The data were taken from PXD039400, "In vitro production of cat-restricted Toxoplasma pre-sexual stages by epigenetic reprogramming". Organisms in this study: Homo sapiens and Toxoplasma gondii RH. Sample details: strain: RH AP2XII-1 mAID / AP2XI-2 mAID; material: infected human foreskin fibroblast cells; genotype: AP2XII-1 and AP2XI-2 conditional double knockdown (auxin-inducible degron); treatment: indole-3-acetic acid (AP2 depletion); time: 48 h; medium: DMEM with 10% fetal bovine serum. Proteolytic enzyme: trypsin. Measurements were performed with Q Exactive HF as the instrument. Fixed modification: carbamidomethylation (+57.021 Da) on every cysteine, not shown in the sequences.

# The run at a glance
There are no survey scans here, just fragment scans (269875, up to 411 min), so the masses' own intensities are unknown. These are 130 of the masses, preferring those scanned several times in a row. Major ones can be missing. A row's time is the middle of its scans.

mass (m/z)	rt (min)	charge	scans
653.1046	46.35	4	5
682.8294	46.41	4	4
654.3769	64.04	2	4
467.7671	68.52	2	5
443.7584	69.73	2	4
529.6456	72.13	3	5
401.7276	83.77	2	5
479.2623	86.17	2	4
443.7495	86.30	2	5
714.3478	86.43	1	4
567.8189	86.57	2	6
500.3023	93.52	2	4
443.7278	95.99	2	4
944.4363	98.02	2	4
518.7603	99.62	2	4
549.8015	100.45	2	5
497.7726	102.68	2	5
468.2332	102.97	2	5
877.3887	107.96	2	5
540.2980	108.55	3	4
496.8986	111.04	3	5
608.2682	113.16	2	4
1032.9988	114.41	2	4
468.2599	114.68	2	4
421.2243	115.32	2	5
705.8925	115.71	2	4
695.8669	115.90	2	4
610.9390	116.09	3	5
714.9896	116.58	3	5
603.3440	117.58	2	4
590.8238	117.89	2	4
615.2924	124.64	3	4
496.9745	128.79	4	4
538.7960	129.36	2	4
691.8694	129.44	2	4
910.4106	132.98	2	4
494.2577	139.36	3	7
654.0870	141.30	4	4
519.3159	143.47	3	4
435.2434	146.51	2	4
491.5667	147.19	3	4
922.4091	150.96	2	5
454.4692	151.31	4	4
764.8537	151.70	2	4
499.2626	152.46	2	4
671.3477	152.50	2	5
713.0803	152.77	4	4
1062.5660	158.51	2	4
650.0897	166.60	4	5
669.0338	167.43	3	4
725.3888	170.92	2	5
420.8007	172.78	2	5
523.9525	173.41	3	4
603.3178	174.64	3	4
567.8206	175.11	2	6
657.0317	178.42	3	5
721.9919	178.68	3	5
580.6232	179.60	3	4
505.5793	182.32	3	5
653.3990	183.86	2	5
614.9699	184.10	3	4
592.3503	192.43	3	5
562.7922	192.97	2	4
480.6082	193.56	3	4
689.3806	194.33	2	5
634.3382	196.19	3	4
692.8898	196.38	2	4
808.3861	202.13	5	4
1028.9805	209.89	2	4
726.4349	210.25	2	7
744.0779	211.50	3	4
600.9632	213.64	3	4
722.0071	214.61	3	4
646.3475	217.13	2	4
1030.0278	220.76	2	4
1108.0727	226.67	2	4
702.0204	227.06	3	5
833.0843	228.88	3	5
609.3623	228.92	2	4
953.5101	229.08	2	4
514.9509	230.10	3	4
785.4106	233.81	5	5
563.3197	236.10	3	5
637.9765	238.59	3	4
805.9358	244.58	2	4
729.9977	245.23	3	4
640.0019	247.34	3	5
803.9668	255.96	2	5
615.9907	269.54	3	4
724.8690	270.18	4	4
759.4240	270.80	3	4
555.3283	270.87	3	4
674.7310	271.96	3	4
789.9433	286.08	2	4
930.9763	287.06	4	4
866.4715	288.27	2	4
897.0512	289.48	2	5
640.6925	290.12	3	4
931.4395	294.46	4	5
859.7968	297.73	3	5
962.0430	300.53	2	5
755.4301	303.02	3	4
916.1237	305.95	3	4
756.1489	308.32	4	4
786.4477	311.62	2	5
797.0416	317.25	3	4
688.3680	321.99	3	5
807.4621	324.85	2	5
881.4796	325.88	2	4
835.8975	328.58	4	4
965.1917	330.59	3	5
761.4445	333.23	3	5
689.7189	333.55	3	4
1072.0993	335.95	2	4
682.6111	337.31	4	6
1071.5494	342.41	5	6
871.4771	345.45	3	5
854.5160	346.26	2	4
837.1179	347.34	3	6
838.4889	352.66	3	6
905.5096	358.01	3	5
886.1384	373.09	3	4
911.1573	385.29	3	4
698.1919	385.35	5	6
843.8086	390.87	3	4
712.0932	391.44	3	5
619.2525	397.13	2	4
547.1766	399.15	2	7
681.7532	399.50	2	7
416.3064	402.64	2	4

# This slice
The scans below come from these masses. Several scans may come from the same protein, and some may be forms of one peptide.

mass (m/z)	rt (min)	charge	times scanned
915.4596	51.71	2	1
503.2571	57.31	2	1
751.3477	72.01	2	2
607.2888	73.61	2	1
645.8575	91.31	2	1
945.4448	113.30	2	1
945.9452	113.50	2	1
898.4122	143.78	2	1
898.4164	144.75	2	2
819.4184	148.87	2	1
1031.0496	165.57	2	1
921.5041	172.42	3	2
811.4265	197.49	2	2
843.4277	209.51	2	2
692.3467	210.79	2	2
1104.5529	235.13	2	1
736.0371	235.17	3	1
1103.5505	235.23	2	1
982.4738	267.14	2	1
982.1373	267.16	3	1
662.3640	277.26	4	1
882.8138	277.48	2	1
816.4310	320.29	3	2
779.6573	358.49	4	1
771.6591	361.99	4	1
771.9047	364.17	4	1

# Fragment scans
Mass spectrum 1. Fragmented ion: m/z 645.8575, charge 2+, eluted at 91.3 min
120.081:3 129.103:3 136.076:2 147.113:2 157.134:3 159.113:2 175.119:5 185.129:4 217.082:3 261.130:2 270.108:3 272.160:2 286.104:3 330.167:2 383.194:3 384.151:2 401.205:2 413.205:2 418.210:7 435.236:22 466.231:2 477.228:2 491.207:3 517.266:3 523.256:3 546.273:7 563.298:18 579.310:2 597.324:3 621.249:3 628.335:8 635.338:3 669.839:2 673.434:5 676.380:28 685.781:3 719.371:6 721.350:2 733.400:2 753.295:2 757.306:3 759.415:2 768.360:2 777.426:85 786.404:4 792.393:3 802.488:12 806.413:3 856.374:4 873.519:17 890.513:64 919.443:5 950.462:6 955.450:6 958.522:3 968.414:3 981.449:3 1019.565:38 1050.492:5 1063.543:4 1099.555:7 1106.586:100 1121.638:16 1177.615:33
Assigned peaks:
175.12	y1+
435.24	y3+
563.30	y4+
676.38	y5+
777.43	y6+
890.51	y7+
1106.59	y9+
1177.62	y10+
185.13	b2+
272.16	b3+
401.21	b4+
418.21	y3-NH3+
546.27	y4-NH3+
759.42	y6-H2O+
383.19	b4-H2O+
597.32	b6-H2O+
157.13	a2+
217.08	SE internal
330.17	SEL internal
136.08	imm(Y)
Possible identities:
#1 LASELTLQPYR (99%)
Source protein: Uroporphyrinogen decarboxylase (BN1205_083680, B9QE51, Toxoplasma gondii)

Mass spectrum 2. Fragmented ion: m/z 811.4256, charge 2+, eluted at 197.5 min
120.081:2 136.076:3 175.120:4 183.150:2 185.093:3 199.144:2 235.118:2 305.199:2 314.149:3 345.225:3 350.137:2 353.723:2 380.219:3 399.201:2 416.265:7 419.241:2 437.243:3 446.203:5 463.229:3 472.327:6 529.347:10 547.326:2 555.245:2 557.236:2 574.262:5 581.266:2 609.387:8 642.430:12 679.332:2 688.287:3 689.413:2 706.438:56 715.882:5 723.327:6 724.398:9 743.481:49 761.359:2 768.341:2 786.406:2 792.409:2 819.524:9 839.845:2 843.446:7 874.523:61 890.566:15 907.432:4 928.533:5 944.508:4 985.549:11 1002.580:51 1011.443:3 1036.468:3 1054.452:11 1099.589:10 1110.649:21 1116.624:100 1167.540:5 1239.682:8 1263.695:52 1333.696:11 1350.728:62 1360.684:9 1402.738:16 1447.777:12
Assigned peaks:
175.12	y1+
345.23	y3+
416.27	y4+
529.35	y5+
642.43	y6+
743.48	y7+
874.52	y8+
1002.58	y9+
1116.62	y10+
1263.70	y11+
1350.73	y12+
1447.78	y13+
724.40	y13++
985.55	y9-NH3+
1099.59	y10-NH3+
1333.70	y12-NH3+
715.88	y13-NH3++
185.09	SP internal
446.20	PSFN internal
574.26	PSFNQ internal
120.08	imm(F)
Possible identities:
#1 SSPSFNQMTLLAAVR (99%)
Source protein: Putative transmembrane protein (BN1205_045810, B9QFL1, Toxoplasma gondii)

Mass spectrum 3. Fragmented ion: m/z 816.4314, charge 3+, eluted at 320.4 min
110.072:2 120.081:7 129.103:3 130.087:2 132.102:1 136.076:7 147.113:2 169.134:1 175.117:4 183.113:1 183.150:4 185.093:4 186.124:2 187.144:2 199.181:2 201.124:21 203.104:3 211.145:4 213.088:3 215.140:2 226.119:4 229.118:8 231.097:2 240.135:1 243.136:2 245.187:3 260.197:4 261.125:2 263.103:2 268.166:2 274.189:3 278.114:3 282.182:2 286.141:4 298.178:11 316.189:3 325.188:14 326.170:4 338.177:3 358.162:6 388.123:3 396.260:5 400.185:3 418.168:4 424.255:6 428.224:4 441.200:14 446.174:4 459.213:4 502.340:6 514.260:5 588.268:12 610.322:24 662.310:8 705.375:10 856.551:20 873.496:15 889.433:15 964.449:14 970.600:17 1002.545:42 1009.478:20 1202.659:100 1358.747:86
Assigned peaks:
147.11	y1+
260.20	y2+
502.34	y4+
873.50	y7+
1002.55	y8+
1202.66	y10+
1358.75	y12+
203.10	b2+
316.19	b3+
129.10	y1-H2O+
130.09	y1-NH3+
185.09	b2-H2O+
298.18	b3-H2O+
183.11	VT-H2O internal
187.14	TL-CO internal
201.12	VT internal
213.09	TE-H2O internal
215.14	TL internal
229.12	VE internal
231.10	TE internal
243.14	EI internal
358.16	VEE internal
Possible identities:
#1 TTLLTEMNNAGVTVEEEINKLK (90%)
Source protein: Putative transmembrane protein (BN1205_045810, B9QFL1, Toxoplasma gondii)

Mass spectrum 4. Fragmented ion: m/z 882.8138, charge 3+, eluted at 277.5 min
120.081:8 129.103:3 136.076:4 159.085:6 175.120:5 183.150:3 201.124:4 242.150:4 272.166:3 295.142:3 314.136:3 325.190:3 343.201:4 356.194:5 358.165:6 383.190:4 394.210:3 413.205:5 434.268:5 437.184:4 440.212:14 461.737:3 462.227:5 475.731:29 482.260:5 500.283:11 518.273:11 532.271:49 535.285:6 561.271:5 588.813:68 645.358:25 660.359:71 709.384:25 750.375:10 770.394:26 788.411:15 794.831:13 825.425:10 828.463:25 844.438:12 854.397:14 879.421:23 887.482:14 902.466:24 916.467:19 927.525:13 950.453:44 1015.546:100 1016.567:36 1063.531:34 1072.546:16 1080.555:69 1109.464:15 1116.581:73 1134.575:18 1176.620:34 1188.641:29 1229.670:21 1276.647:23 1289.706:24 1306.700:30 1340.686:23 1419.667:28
Assigned peaks:
434.27	y4+
660.36	y6+
788.41	y7+
887.48	y8+
1015.55	y10+
1116.58	y11+
1229.67	y12+
879.42	b7+
440.21	b7++
950.45	b8+
475.73	b8++
1063.53	b9+
532.27	b9++
1176.62	b10+
588.81	b10++
1289.71	b11+
645.36	b11++
709.38	b12++
129.10	y1-H2O+
770.39	y7-H2O+
1340.69	y13-NH3+
201.12	VT internal
242.15	LQ internal
314.14	PES internal
325.19	VQP internal
343.20	QLT internal
356.19	GAVQ internal
413.21	PESV internal
Possible identities:
#1 VSSHW[Dioxidation]LHALLLQLTGAVQPESVTK (80%)
Source protein: Putative transmembrane protein (BN1205_045810, B9QFL1, Toxoplasma gondii), if the peptide is right

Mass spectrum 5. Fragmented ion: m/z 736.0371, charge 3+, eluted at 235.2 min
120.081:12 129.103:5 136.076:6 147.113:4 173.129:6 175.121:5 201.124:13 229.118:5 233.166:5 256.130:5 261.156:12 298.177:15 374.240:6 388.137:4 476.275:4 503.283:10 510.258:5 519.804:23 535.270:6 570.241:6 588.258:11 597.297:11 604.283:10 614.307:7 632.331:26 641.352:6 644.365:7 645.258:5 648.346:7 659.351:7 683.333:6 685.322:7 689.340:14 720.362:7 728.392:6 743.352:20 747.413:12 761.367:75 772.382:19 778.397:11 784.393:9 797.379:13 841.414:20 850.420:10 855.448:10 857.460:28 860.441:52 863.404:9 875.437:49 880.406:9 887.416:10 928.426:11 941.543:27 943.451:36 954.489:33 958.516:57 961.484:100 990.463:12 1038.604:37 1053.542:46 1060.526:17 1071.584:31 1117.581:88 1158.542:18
Relative to scan 3, this peptide measures about 241.18 Da lighter. Recurring here: that scan's y1+. Moved by the same mass: scan 3's y4+ to 261.16 (y2+ here), y8+ to 761.37 (y6+ here), y10+ to 961.48 (y8+ here), y12+ to 1117.58 (y10+ here).
Assigned peaks:
147.11	y1+
261.16	y2+
374.24	y3+
503.28	y4+
632.33	y5+
761.37	y6+
860.44	y7+
961.48	y8+
1117.58	y10+
659.35	b6+
129.10	y1-H2O+
614.31	y5-H2O+
743.35	y6-H2O+
880.41	y16-H2O++
298.18	b3-H2O+
641.35	b6-H2O+
772.38	b7-H2O+
887.42	b8-NH3+
173.13	VT-CO internal
201.12	VT internal
229.12	VE internal
388.14	EEE internal
Possible identities:
#1 TTLLTEMNNAGVTVEEEINK (99%)
Source protein: Putative transmembrane protein (BN1205_045810, B9QFL1, Toxoplasma gondii)

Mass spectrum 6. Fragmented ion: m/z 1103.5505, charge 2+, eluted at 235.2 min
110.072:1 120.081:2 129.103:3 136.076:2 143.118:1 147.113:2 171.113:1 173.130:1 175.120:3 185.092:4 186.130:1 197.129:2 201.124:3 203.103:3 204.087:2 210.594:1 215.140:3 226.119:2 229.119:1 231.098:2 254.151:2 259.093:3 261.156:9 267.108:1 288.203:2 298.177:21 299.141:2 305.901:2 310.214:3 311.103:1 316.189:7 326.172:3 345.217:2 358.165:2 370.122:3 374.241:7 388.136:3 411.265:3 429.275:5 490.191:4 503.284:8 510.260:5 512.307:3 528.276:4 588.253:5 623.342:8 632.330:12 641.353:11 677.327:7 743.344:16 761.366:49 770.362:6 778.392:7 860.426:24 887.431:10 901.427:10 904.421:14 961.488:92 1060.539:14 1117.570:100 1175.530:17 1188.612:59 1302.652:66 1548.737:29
Same neutral mass as scan 5, in a different charge state and at about the same time. Recurring here: scan 5's y2+, y3+, y4+, y5+, y6+, y7+, y8+ and y10+.
Assigned peaks:
147.11	y1+
261.16	y2+
374.24	y3+
503.28	y4+
632.33	y5+
761.37	y6+
860.43	y7+
961.49	y8+
1060.54	y9+
1117.57	y10+
1188.61	y11+
1302.65	y12+
203.10	b2+
316.19	b3+
429.28	b4+
129.10	y1-H2O+
743.34	y6-H2O+
185.09	b2-H2O+
298.18	b3-H2O+
411.27	b4-H2O+
512.31	b5-H2O+
641.35	b6-H2O+
887.43	b8-NH3+
173.13	VT-CO internal
197.13	TL-H2O internal
201.12	VT internal
215.14	TL internal
229.12	VE internal
231.10	TE internal
259.09	EE internal
370.12	EEE-H2O internal
388.14	EEE internal
Possible identities:
#1 TTLLTEMNNAGVTVEEEINK (99%)
Source protein: Putative transmembrane protein (BN1205_045810, B9QFL1, Toxoplasma gondii)

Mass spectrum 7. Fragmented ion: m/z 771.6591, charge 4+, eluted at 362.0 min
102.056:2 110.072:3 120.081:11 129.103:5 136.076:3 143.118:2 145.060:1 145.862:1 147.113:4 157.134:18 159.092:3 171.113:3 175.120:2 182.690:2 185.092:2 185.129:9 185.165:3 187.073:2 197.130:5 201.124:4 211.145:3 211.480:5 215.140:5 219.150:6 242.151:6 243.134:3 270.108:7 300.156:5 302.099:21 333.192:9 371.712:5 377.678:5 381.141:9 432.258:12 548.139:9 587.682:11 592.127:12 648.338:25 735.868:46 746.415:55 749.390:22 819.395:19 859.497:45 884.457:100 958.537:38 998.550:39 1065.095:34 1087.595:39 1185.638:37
Assigned peaks:
147.11	y1+
333.19	y2+
432.26	y3+
746.42	y6+
859.50	y7+
1087.60	y9+
1185.64	y21++
185.13	b2+
129.10	y1-H2O+
157.13	a2+
300.16	LEG internal
102.06	imm(E)
110.07	imm(H)
120.08	imm(F)
159.09	imm(W)
Possible identities:
#1 ALEGTELNGASLHDLAEKFEVISLNVWK (90%)
Source protein: Putative transmembrane protein (BN1205_045810, B9QFL1, Toxoplasma gondii)

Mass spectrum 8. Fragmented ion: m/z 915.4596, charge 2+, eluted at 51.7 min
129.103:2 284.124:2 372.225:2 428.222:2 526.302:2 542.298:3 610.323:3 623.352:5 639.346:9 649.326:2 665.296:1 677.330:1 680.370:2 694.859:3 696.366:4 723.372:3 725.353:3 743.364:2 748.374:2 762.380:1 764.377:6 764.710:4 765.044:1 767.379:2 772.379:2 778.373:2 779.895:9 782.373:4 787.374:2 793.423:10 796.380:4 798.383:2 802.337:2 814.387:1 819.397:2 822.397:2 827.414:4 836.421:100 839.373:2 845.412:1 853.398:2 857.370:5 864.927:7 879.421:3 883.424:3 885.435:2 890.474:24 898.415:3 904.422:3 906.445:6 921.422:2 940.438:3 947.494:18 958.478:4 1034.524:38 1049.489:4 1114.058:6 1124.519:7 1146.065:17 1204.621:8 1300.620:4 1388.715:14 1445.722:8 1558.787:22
Assigned peaks:
372.23	y4+
542.30	y6+
639.35	y7+
696.37	y8+
793.42	y9+
890.47	y10+
947.49	y11+
1034.52	y12+
1204.62	y14+
1388.72	y16+
694.86	y16++
1445.72	y17+
723.37	y17++
1558.79	y18+
779.90	y18++
836.42	y19++
864.93	y20++
796.38	b9+
883.42	b10+
940.44	b11+
129.10	y1-H2O+
827.41	y19-H2O++
665.30	b8-H2O+
778.37	b9-H2O+
906.45	parent-H2O++
284.12	GP[Oxidation]P[Oxidation] internal
Possible identities:
#1 TGP[Oxidation]P[Oxidation]GPSGISGPPGPP[Oxidation]GPAGK (45%)
#2 TGP[Oxidation]P[Oxidation]GPSGISGPP[Oxidation]GPPGPAGK (25%)
The doubt is over which residue is modified.
Source protein: Collagen alpha-2(I) chain (COL1A2, P08123, Homo sapiens), if the peptide is right

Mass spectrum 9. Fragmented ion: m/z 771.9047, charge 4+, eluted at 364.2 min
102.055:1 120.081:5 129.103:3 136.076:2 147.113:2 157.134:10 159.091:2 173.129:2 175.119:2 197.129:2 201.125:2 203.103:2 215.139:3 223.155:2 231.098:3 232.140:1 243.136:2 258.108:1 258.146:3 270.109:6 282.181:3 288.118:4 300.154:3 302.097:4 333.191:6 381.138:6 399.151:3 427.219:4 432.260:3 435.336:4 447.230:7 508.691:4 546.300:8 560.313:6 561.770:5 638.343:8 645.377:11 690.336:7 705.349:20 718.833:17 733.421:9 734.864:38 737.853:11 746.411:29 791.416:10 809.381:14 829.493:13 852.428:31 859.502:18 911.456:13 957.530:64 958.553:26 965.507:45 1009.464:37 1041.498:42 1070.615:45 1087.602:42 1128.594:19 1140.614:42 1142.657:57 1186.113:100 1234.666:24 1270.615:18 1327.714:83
Compared with scan 7, the neutral mass is about 0.98 Da heavier. Shared peaks include that scan's y1+, y2+, y3+, y6+, y7+ and y9+. Shifted by that mass, divided by the ion's charge: scan 7's y21++ to 1186.11.
Assigned peaks:
147.11	y1+
333.19	y2+
432.26	y3+
546.30	y4+
746.41	y6+
859.50	y7+
958.55	y8+
1087.60	y9+
1234.67	y10+
1128.59	y20++
1186.11	y21++
129.10	y1-H2O+
157.13	a2+
270.11	EGT-H2O internal
288.12	EGT internal
300.15	LEG internal
102.06	imm(E)
120.08	imm(F)
159.09	imm(W)
Possible identities:
#1 ALEGTELN[Deamidated]GASLHDLAEKFEVISLNVWK (90%)
Source protein: Putative transmembrane protein (BN1205_045810, B9QFL1, Toxoplasma gondii)

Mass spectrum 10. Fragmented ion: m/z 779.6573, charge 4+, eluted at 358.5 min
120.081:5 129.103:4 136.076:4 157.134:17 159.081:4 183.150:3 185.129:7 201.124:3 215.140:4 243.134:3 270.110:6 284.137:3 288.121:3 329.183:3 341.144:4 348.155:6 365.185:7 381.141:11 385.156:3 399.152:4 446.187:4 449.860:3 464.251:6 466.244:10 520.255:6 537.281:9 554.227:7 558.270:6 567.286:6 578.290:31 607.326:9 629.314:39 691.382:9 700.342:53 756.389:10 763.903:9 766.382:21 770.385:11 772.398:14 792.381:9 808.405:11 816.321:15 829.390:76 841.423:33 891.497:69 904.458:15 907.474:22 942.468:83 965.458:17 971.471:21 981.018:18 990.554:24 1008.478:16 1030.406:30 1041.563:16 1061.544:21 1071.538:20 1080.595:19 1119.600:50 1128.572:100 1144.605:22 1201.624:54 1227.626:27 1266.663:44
Assigned peaks:
365.19	y2+
464.25	y3+
578.29	y4+
691.38	y5+
891.50	y7+
990.55	y8+
1119.60	y9+
1266.66	y10+
1144.61	y20++
1201.62	y21++
185.13	b2+
129.10	y1-H2O+
348.16	y2-NH3+
157.13	a2+
270.11	EGT-H2O internal
288.12	EGT internal
329.18	AEK internal
120.08	imm(F)
Possible identities:
#1 ALEGTELNGASLHDLAEKFEVISLNVW[Dioxidation]K (40%)
Source protein: Putative transmembrane protein (BN1205_045810, B9QFL1, Toxoplasma gondii), if the peptide is right

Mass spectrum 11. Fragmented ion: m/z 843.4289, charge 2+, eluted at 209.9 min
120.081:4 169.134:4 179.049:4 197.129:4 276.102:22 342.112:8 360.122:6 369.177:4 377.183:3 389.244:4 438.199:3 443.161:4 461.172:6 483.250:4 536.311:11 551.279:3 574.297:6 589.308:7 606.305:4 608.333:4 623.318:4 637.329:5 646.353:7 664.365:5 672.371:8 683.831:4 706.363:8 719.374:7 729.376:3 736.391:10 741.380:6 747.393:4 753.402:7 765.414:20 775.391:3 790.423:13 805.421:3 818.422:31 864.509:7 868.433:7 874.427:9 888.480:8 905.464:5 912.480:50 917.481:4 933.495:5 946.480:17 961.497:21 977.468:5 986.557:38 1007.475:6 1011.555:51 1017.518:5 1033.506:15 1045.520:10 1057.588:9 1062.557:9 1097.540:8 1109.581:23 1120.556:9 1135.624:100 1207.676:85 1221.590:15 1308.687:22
Assigned peaks:
389.24	y3+
536.31	y4+
664.37	y5+
765.41	y6+
912.48	y7+
1011.56	y8+
1207.68	y10+
646.35	y5-H2O+
747.39	y6-H2O+
719.37	y12-H2O++
360.12	b3-H2O+
461.17	b4-H2O+
377.18	FTQ internal
672.37	PVVFTQ internal
120.08	imm(F)
Possible identities:
#1 ETM[Oxidation]TPVVFTQFLEK (99%)
Source protein: Putative transmembrane protein (BN1205_045810, B9QFL1, Toxoplasma gondii)
Probably mixed in: QLLHNFPPDQLTSSGAPFWSGPK (3+), giving y5+ 574.30, b6+ 753.40, y7+ 818.42, y9+ 946.48, y12+ 1221.59

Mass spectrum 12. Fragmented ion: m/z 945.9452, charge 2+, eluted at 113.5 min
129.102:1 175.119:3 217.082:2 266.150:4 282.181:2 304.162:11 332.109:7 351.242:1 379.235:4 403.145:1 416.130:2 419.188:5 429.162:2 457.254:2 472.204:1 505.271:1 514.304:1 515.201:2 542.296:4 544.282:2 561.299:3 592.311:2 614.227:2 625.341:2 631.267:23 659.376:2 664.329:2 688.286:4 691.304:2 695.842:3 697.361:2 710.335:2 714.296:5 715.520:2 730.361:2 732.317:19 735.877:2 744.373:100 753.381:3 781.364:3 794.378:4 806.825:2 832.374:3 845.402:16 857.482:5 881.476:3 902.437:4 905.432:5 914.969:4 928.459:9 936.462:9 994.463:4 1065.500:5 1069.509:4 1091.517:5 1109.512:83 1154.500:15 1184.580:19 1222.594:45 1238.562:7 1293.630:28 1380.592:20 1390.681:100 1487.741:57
Assigned peaks:
175.12	y1+
304.16	y2+
419.19	y3+
631.27	y5+
732.32	y6+
845.40	y7+
1109.51	y9+
1222.59	y10+
1293.63	y11+
1390.68	y12+
695.84	y12++
1487.74	y13+
744.37	y13++
217.08	b2+
332.11	b3+
403.15	b4+
781.36	b8+
714.30	y6-H2O+
753.38	a8+
266.15	APP internal
282.18	PAL internal
379.24	PPAL internal
429.16	TPDD internal
542.30	PPALY internal
659.38	PALYTL internal
Possible identities:
#1 TDDAPPALYTLTPDDER as its M+1 isotope (99%)
Source protein: Uroporphyrinogen decarboxylase (BN1205_083680, B9QE51, Toxoplasma gondii)

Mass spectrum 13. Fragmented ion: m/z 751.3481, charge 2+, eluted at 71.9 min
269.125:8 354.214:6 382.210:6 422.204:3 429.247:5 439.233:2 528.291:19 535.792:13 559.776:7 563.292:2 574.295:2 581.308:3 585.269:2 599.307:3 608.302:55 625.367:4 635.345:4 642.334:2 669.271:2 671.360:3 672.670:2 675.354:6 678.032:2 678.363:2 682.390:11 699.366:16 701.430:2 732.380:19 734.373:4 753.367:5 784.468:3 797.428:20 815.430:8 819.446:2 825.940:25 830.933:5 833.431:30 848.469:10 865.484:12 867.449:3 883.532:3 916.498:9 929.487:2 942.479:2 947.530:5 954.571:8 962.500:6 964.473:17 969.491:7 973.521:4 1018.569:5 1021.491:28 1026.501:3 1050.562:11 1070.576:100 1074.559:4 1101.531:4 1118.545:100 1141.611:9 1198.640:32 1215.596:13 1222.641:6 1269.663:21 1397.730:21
Assigned peaks:
528.29	y6+
675.35	y7+
732.38	y8+
833.43	y9+
964.47	y10+
1021.49	y11+
1118.55	y12+
559.78	y12++
1215.60	y13+
608.30	y13++
669.27	b8+
Possible identities:
#1 GDGGPPGMTGFPGAAGR (99%)
Source protein: Collagen alpha-2(I) chain (COL1A2, P08123, Homo sapiens)

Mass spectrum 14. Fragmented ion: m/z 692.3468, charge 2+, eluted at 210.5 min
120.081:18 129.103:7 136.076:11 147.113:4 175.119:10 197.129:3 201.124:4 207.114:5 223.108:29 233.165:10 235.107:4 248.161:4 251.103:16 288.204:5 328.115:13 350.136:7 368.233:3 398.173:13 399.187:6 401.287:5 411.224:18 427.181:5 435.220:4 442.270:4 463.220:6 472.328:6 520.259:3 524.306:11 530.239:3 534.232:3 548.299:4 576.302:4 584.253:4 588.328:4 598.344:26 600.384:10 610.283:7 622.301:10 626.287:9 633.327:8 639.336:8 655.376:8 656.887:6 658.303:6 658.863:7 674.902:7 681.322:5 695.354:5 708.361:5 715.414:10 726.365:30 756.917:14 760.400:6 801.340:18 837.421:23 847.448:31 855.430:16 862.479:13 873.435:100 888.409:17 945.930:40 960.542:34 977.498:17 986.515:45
Assigned peaks:
147.11	y1+
248.16	y2+
411.22	y3+
524.31	y4+
639.34	y5+
726.37	y6+
873.44	y7+
986.52	y8+
251.10	b2+
398.17	b3+
129.10	y1-H2O+
622.30	y5-NH3+
708.36	y6-H2O+
855.43	y7-H2O+
223.11	a2+
207.11	FS-CO internal
235.11	FS internal
350.14	FSD internal
463.22	IFSD internal
120.08	imm(F)
136.08	imm(Y)
Possible identities:
#1 SYFIFSDIYTK (99%)
Source protein: Putative transmembrane protein (BN1205_045810, B9QFL1, Toxoplasma gondii)

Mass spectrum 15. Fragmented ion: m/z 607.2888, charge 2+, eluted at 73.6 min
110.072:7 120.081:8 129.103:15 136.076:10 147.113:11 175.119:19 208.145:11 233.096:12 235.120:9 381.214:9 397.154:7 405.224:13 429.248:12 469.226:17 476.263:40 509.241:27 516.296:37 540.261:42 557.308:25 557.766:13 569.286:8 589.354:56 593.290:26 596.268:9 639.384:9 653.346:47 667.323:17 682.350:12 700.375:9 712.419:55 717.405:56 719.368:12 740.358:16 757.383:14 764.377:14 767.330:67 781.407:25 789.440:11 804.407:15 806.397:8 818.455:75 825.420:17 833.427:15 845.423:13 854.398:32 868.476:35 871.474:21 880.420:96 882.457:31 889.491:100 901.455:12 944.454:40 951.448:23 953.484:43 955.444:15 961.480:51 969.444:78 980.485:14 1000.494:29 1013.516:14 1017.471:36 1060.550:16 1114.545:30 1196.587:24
Assigned peaks:
175.12	y1+
469.23	y3+
540.26	y4+
653.35	y5+
781.41	y6+
882.46	y7+
953.48	y8+
405.22	y3-CH4SO+
476.26	y4-CH4SO+
717.41	y6-CH4SO+
764.38	y6-NH3+
818.46	y7-CH4SO+
889.49	y8-CH4SO+
233.10	a2+
120.08	imm(F)
Possible identities:
#1 EMATQLAFM[Oxidation]R (99%)
Source protein: Collagen alpha-2(I) chain (COL1A2, P08123, Homo sapiens)

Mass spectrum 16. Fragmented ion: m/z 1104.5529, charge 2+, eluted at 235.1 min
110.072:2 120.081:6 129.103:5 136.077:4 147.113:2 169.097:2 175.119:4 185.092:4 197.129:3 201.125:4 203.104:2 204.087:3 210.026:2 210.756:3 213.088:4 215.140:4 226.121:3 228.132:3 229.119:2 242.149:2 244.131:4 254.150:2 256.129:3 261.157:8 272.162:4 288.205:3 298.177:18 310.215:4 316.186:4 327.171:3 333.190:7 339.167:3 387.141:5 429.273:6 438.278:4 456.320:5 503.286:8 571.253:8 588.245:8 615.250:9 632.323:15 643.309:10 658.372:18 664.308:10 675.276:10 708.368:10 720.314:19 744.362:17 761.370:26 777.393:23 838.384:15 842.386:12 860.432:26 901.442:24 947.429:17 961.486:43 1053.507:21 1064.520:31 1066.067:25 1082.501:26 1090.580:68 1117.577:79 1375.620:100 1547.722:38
Assigned peaks:
147.11	y1+
261.16	y2+
503.29	y4+
632.32	y5+
761.37	y6+
860.43	y7+
961.49	y8+
1117.58	y10+
1547.72	y14+
203.10	b2+
316.19	b3+
429.27	b4+
129.10	y1-H2O+
244.13	y2-NH3+
643.31	y12-NH3++
185.09	b2-H2O+
298.18	b3-H2O+
Possible identities:
#1 TTLLTEMNNAGVTVEEEINK as its M+2 isotope (98%)
Source protein: Putative transmembrane protein (BN1205_045810, B9QFL1, Toxoplasma gondii)

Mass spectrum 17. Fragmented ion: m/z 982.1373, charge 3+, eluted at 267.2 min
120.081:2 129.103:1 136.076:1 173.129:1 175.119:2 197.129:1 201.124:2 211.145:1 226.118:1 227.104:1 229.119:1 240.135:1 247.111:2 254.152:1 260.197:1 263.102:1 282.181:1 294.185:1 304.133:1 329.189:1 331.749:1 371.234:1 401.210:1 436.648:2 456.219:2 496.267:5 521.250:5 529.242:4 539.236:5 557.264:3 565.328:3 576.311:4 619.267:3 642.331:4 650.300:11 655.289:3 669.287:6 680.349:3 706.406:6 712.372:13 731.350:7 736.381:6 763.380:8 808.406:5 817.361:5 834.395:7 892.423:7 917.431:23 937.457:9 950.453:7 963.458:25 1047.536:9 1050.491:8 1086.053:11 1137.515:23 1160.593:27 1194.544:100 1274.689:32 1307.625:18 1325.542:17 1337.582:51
Assigned peaks:
175.12	y1+
521.25	y4+
650.30	y5+
763.38	y6+
892.42	y7+
963.46	y8+
1050.49	y9+
1137.52	y10+
1194.54	y11+
1307.63	y12+
456.22	b4+
731.35	b7+
1337.58	b13+
669.29	b13++
529.24	b11-H2O++
173.13	IS-CO internal
201.12	IS internal
263.10	FD internal
120.08	imm(F)
Possible identities:
#1 DRPSAGFADSAFDVISLGSSAEIESMQR as its M+1 isotope (90%)
Source protein: Uroporphyrinogen decarboxylase (BN1205_083680, B9QE51, Toxoplasma gondii)

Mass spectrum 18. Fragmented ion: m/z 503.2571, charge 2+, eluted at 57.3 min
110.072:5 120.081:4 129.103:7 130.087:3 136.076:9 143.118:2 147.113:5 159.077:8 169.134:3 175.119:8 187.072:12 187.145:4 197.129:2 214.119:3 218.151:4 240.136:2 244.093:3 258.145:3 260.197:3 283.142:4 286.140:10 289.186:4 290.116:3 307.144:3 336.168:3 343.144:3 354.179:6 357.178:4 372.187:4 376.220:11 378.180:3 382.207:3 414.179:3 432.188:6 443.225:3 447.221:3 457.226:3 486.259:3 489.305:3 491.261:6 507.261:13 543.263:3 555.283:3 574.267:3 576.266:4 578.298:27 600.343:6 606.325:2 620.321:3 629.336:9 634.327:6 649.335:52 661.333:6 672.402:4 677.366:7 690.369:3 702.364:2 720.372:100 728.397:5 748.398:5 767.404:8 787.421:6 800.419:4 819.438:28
Assigned peaks:
147.11	y1+
218.15	y2+
289.19	y3+
376.22	y4+
507.26	y5+
578.30	y6+
649.34	y7+
720.37	y8+
819.44	y9+
187.07	b2+
286.14	b3+
357.18	b4+
129.10	y1-H2O+
130.09	y1-NH3+
702.36	y8-H2O+
159.08	a2+
258.15	a3+
214.12	AAA internal
290.12	AMS internal
Possible identities:
#1 DAVAAAMSAAK (99%)
Source protein: Putative transmembrane protein (BN1205_045810, B9QFL1, Toxoplasma gondii)

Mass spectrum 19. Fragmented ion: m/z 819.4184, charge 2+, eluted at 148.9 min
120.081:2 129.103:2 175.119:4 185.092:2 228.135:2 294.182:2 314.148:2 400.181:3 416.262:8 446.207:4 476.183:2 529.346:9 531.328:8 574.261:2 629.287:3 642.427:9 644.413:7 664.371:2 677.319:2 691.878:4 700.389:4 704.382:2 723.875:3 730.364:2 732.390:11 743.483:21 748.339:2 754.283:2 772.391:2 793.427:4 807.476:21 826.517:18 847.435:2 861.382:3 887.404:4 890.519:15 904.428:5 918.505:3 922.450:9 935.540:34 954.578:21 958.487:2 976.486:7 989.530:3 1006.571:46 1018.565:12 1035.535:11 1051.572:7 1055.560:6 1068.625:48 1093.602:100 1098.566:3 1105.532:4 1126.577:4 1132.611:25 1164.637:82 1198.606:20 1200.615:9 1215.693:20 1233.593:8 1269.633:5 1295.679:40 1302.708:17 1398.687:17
Compared with scan 2, the neutral mass is about 15.99 Da heavier. The peaks in common include scan 2's y1+, y4+, y5+, y6+ and y7+. Moved by the same mass, divided by the ion's charge: that scan's y8+ to 890.52, y9+ to 1018.57, y10+ to 1132.61, y13++ to 732.39.
Assigned peaks:
175.12	y1+
416.26	y4+
529.35	y5+
642.43	y6+
743.48	y7+
890.52	y8+
1018.57	y9+
1132.61	y10+
732.39	y13++
748.34	b7+
826.52	y8-CH4SO+
954.58	y9-CH4SO+
1068.63	y10-CH4SO+
1215.69	y11-CH4SO+
700.39	y13-CH4SO++
723.88	y13-NH3++
120.08	imm(F)
Possible identities:
#1 SSPSFNQM[Oxidation]TLLAAVR (99%)
Source protein: Putative transmembrane protein (BN1205_045810, B9QFL1, Toxoplasma gondii)
Probably mixed in: ASGEMASAQYITAALR (2+), giving b5+ 476.18, y5+ 531.33, y6+ 644.41, y7+ 807.48, y8+ 935.54, y9+ 1006.57, y10+ 1093.60, y11+ 1164.64, y12+ 1295.68

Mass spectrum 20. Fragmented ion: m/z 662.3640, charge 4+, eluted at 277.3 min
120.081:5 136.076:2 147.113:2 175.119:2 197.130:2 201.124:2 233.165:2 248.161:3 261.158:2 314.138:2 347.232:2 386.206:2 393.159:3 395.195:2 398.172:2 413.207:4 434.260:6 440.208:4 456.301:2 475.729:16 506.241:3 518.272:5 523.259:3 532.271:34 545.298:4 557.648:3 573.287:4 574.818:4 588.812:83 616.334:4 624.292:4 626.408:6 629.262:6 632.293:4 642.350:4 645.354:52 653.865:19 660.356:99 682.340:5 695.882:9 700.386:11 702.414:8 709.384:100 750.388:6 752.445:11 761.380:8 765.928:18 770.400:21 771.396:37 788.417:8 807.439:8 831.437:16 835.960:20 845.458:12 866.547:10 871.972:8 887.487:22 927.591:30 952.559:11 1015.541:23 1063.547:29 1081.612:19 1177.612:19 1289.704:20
Assigned peaks:
147.11	y1+
248.16	y2+
347.23	y3+
434.26	y4+
660.36	y6+
788.42	y7+
887.49	y8+
1015.54	y10+
629.26	b5+
440.21	b7++
475.73	b8++
1063.55	b9+
532.27	b9++
588.81	b10++
1289.70	b11+
645.35	b11++
709.38	b12++
765.93	b13++
545.30	y5-H2O+
642.35	y6-H2O+
770.40	y7-H2O+
771.40	y7-NH3+
523.26	b9-H2O++
700.39	b12-H2O++
807.44	b14-H2O++
835.96	b15-H2O++
871.97	b16-NH3++
201.12	VT internal
314.14	PES internal
413.21	PESV internal
Possible identities:
#1 VSSHW[Dioxidation]LHALLLQLTGAVQPESVTK (80%)
Source protein: Putative transmembrane protein (BN1205_045810, B9QFL1, Toxoplasma gondii), if the peptide is right

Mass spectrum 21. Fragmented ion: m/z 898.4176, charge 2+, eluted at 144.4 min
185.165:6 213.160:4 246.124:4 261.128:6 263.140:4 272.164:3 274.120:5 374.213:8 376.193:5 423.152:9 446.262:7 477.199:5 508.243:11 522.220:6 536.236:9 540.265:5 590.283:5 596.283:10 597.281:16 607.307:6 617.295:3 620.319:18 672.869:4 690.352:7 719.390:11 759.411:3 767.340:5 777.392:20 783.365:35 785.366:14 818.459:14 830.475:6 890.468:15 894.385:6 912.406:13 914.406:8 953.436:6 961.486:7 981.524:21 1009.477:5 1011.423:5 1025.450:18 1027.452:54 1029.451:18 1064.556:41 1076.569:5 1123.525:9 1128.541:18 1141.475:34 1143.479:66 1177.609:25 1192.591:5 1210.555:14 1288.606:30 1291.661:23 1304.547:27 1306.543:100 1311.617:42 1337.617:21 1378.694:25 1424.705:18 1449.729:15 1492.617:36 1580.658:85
Assigned peaks:
446.26	y4+
759.41	y7+
830.48	y8+
961.49	y9+
1337.62	y12+
Possible identities:
#1 SSGNLCDTMAEAIAVEK (75%)
#2 EDARRLQCM[Oxidation]LNSMR (5%)
More than one sequence is compatible with the scan.
Source protein: Putative transmembrane protein (BN1205_045810, B9QFL1, Toxoplasma gondii), if the peptide is right
Probably mixed in: AIVASNIM[Oxidation]YVVGQYPR (2+), giving y5+ 620.32, y6+ 719.39, y7+ 818.46, y8+ 981.52

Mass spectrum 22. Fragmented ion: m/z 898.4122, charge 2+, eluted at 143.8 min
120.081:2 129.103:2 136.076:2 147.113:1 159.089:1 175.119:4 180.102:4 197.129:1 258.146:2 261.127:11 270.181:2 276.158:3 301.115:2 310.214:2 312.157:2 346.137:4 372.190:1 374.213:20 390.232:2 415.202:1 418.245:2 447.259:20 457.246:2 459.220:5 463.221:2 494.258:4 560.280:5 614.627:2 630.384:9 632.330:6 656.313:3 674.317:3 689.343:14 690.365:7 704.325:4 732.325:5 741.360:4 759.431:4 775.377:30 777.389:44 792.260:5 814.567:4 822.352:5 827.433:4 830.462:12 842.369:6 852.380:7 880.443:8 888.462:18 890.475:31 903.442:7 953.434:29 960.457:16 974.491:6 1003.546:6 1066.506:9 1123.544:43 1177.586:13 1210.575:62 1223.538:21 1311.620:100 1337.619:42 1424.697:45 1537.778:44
Assigned peaks:
147.11	y1+
276.16	y2+
630.38	y6+
759.43	y7+
830.46	y8+
1177.59	y11+
1337.62	y12+
346.14	b4+
459.22	b5+
129.10	y1-H2O+
258.15	y2-H2O+
Possible identities:
#1 SSGNLCDTMAEAIAVEK (90%)
Source protein: Putative transmembrane protein (BN1205_045810, B9QFL1, Toxoplasma gondii)

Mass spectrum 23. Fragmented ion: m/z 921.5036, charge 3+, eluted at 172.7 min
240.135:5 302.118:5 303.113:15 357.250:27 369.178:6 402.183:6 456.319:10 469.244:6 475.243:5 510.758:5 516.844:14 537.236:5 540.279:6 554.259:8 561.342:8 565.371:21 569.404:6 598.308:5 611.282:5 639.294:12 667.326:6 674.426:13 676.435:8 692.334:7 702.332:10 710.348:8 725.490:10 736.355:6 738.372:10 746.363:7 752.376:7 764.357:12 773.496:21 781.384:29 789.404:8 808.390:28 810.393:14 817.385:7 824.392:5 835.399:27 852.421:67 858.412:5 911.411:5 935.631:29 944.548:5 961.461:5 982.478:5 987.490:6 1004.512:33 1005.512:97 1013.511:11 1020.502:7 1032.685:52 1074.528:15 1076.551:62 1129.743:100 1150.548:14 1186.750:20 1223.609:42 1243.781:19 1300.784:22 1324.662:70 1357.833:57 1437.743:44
Assigned peaks:
357.25	y3+
456.32	y4+
569.40	y5+
725.49	y7+
935.63	y9+
1032.69	y10+
516.84	y10++
1129.74	y11+
565.37	y11++
1186.75	y12+
1243.78	y13+
1357.83	y15+
710.35	b8+
781.38	b9+
852.42	b10+
1020.50	b12+
692.33	b8-H2O+
764.36	b9-NH3+
835.40	b10-NH3+
1074.53	b13-NH3+
240.14	PAA internal
369.18	PAAE internal
469.24	PAASAA internal
554.26	PAAEGQ internal
561.34	PPPIGV internal
Possible identities:
#1 NPTPAASAAAPAAEGQGGGGPPPIGVIVPIK (99%)
Source protein: Putative transmembrane protein (BN1205_045810, B9QFL1, Toxoplasma gondii)

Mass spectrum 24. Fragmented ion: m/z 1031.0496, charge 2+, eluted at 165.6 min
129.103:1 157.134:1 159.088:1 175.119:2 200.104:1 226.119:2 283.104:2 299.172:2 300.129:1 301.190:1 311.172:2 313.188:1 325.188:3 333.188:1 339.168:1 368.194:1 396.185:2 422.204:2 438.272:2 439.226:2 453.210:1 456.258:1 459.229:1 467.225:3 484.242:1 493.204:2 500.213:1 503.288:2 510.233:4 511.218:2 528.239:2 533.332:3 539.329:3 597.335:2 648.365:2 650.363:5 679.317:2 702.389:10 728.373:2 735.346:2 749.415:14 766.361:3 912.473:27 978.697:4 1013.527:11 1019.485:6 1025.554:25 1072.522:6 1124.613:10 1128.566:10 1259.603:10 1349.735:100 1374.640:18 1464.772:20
Assigned peaks:
533.33	y5+
648.37	y6+
749.42	y7+
912.47	y8+
1025.55	y9+
1124.61	y10+
1349.74	y12+
1464.77	y13+
313.19	b3+
484.24	b5+
597.34	b6+
129.10	y1-H2O+
467.23	b5-NH3+
157.13	a2+
456.26	a5+
226.12	PQ internal
299.17	LQG internal
300.13	QGN internal
325.19	PQV internal
438.27	PQVL internal
702.39	PQVLYT internal
Possible identities:
#1 ALQGNLDPQVLYTDTATIK (99%)
Source protein: Uroporphyrinogen decarboxylase (BN1205_083680, B9QE51, Toxoplasma gondii)

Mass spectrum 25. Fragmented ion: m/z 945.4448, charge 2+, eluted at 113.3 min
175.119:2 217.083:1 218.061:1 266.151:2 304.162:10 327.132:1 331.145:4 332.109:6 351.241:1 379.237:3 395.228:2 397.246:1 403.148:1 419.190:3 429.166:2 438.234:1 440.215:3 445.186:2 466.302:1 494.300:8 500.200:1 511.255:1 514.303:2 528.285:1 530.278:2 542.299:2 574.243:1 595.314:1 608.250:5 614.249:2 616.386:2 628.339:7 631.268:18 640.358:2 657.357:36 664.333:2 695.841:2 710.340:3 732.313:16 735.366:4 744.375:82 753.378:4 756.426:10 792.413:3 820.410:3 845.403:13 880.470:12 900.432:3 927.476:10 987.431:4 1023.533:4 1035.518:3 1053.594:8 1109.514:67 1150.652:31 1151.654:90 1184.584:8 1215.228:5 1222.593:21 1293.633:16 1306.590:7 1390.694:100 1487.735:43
Assigned peaks:
175.12	y1+
304.16	y2+
419.19	y3+
631.27	y5+
732.31	y6+
845.40	y7+
1109.51	y9+
1222.59	y10+
1293.63	y11+
1390.69	y12+
695.84	y12++
1487.74	y13+
744.38	y13++
217.08	b2+
332.11	b3+
403.15	b4+
500.20	b5+
614.25	y5-NH3+
735.37	y13-H2O++
266.15	APP internal
379.24	PPAL internal
429.17	TPDD internal
542.30	PPALY internal
Possible identities:
#1 TDDAPPALYTLTPDDER (99%)
Source protein: Uroporphyrinogen decarboxylase (BN1205_083680, B9QE51, Toxoplasma gondii)

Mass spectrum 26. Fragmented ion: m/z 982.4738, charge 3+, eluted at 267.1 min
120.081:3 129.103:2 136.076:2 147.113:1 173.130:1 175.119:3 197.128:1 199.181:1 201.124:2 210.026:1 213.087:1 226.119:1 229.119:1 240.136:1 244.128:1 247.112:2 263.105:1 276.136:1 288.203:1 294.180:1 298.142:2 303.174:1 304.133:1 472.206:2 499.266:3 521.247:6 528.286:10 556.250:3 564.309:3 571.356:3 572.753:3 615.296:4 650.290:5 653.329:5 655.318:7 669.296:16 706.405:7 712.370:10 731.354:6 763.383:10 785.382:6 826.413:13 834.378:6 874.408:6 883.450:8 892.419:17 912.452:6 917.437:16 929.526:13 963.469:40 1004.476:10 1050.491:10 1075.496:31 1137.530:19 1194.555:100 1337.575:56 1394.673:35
Assigned peaks:
175.12	y1+
303.17	y2+
521.25	y4+
650.29	y5+
763.38	y6+
892.42	y7+
963.47	y8+
1050.49	y9+
1137.53	y10+
1194.56	y11+
1394.67	y13+
731.35	b7+
1075.50	b11+
1337.58	b13+
669.30	b13++
874.41	y7-H2O+
173.13	IS-CO internal
201.12	IS internal
263.11	FD internal
276.14	AGF internal
120.08	imm(F)
Possible identities:
#1 DRPSAGFADSAFDVISLGSSAEIESMQR as its M+2 isotope (99%)
Source protein: Uroporphyrinogen decarboxylase (BN1205_083680, B9QE51, Toxoplasma gondii)

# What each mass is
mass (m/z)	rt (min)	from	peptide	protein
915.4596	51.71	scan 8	TGP[Oxidation]P[Oxidation]GPSGISGPPGPP[Oxidation]GPAGK (only a guess)	COL1A2, if the peptide is right
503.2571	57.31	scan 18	DAVAAAMSAAK	Putative transmembrane protein (B9QFL1)
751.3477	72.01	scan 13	GDGGPPGMTGFPGAAGR	COL1A2
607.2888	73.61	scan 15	EMATQLAFM[Oxidation]R	COL1A2
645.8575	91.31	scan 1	LASELTLQPYR	Uroporphyrinogen decarboxylase (B9QE51)
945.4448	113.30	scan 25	TDDAPPALYTLTPDDER	Uroporphyrinogen decarboxylase (B9QE51)
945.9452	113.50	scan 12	TDDAPPALYTLTPDDER as its M+1 isotope	Uroporphyrinogen decarboxylase (B9QE51)
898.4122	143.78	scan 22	SSGNLCDTMAEAIAVEK	Putative transmembrane protein (B9QFL1)
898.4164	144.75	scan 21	SSGNLCDTMAEAIAVEK (uncertain)	Putative transmembrane protein (B9QFL1), if the peptide is right
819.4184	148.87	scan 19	SSPSFNQM[Oxidation]TLLAAVR	Putative transmembrane protein (B9QFL1)
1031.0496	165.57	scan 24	ALQGNLDPQVLYTDTATIK	Uroporphyrinogen decarboxylase (B9QE51)
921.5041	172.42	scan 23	NPTPAASAAAPAAEGQGGGGPPPIGVIVPIK	Putative transmembrane protein (B9QFL1)
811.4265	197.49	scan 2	SSPSFNQMTLLAAVR	Putative transmembrane protein (B9QFL1)
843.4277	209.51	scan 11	ETM[Oxidation]TPVVFTQFLEK	Putative transmembrane protein (B9QFL1)
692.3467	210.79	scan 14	SYFIFSDIYTK	Putative transmembrane protein (B9QFL1)
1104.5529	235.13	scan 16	TTLLTEMNNAGVTVEEEINK as its M+2 isotope	Putative transmembrane protein (B9QFL1)
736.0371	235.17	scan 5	TTLLTEMNNAGVTVEEEINK	Putative transmembrane protein (B9QFL1)
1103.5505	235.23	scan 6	TTLLTEMNNAGVTVEEEINK	Putative transmembrane protein (B9QFL1)
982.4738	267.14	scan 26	DRPSAGFADSAFDVISLGSSAEIESMQR as its M+2 isotope	Uroporphyrinogen decarboxylase (B9QE51)
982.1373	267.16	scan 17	DRPSAGFADSAFDVISLGSSAEIESMQR as its M+1 isotope	Uroporphyrinogen decarboxylase (B9QE51)
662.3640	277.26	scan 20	VSSHW[Dioxidation]LHALLLQLTGAVQPESVTK (uncertain)	Putative transmembrane protein (B9QFL1), if the peptide is right
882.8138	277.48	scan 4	VSSHW[Dioxidation]LHALLLQLTGAVQPESVTK (uncertain)	Putative transmembrane protein (B9QFL1), if the peptide is right
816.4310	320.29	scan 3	TTLLTEMNNAGVTVEEEINKLK	Putative transmembrane protein (B9QFL1)
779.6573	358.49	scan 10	ALEGTELNGASLHDLAEKFEVISLNVW[Dioxidation]K (only a guess)	Putative transmembrane protein (B9QFL1), if the peptide is right
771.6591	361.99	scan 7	ALEGTELNGASLHDLAEKFEVISLNVWK	Putative transmembrane protein (B9QFL1)
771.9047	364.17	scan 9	ALEGTELN[Deamidated]GASLHDLAEKFEVISLNVWK	Putative transmembrane protein (B9QFL1)

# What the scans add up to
- Scans 1, 12, 17, 24, 25 and 26: 4 peptides of Uroporphyrinogen decarboxylase (BN1205_083680, B9QE51, Toxoplasma gondii). These scans cover residues 206-222, 320-330, 516-543 and 587-605 of its 665 residues.
- Scans 2, 3, 5, 6, 7, 9, 11, 14, 16, 18, 19, 22 and 23: 9 peptides of Putative transmembrane protein (BN1205_045810, B9QFL1, Toxoplasma gondii). These scans cover residues 61-91, 96-106, 161-188, 294-315, 339-353, 371-395 and 402-418 of its 439 residues. Scans 4, 10, 20 and 21 may belong here too.
- Scans 13 and 15: 2 peptides of Collagen alpha-2(I) chain (COL1A2, P08123, Homo sapiens). These scans cover residues 778-794 and 1249-1258 of its 1366 residues. Scan 8 may belong here too.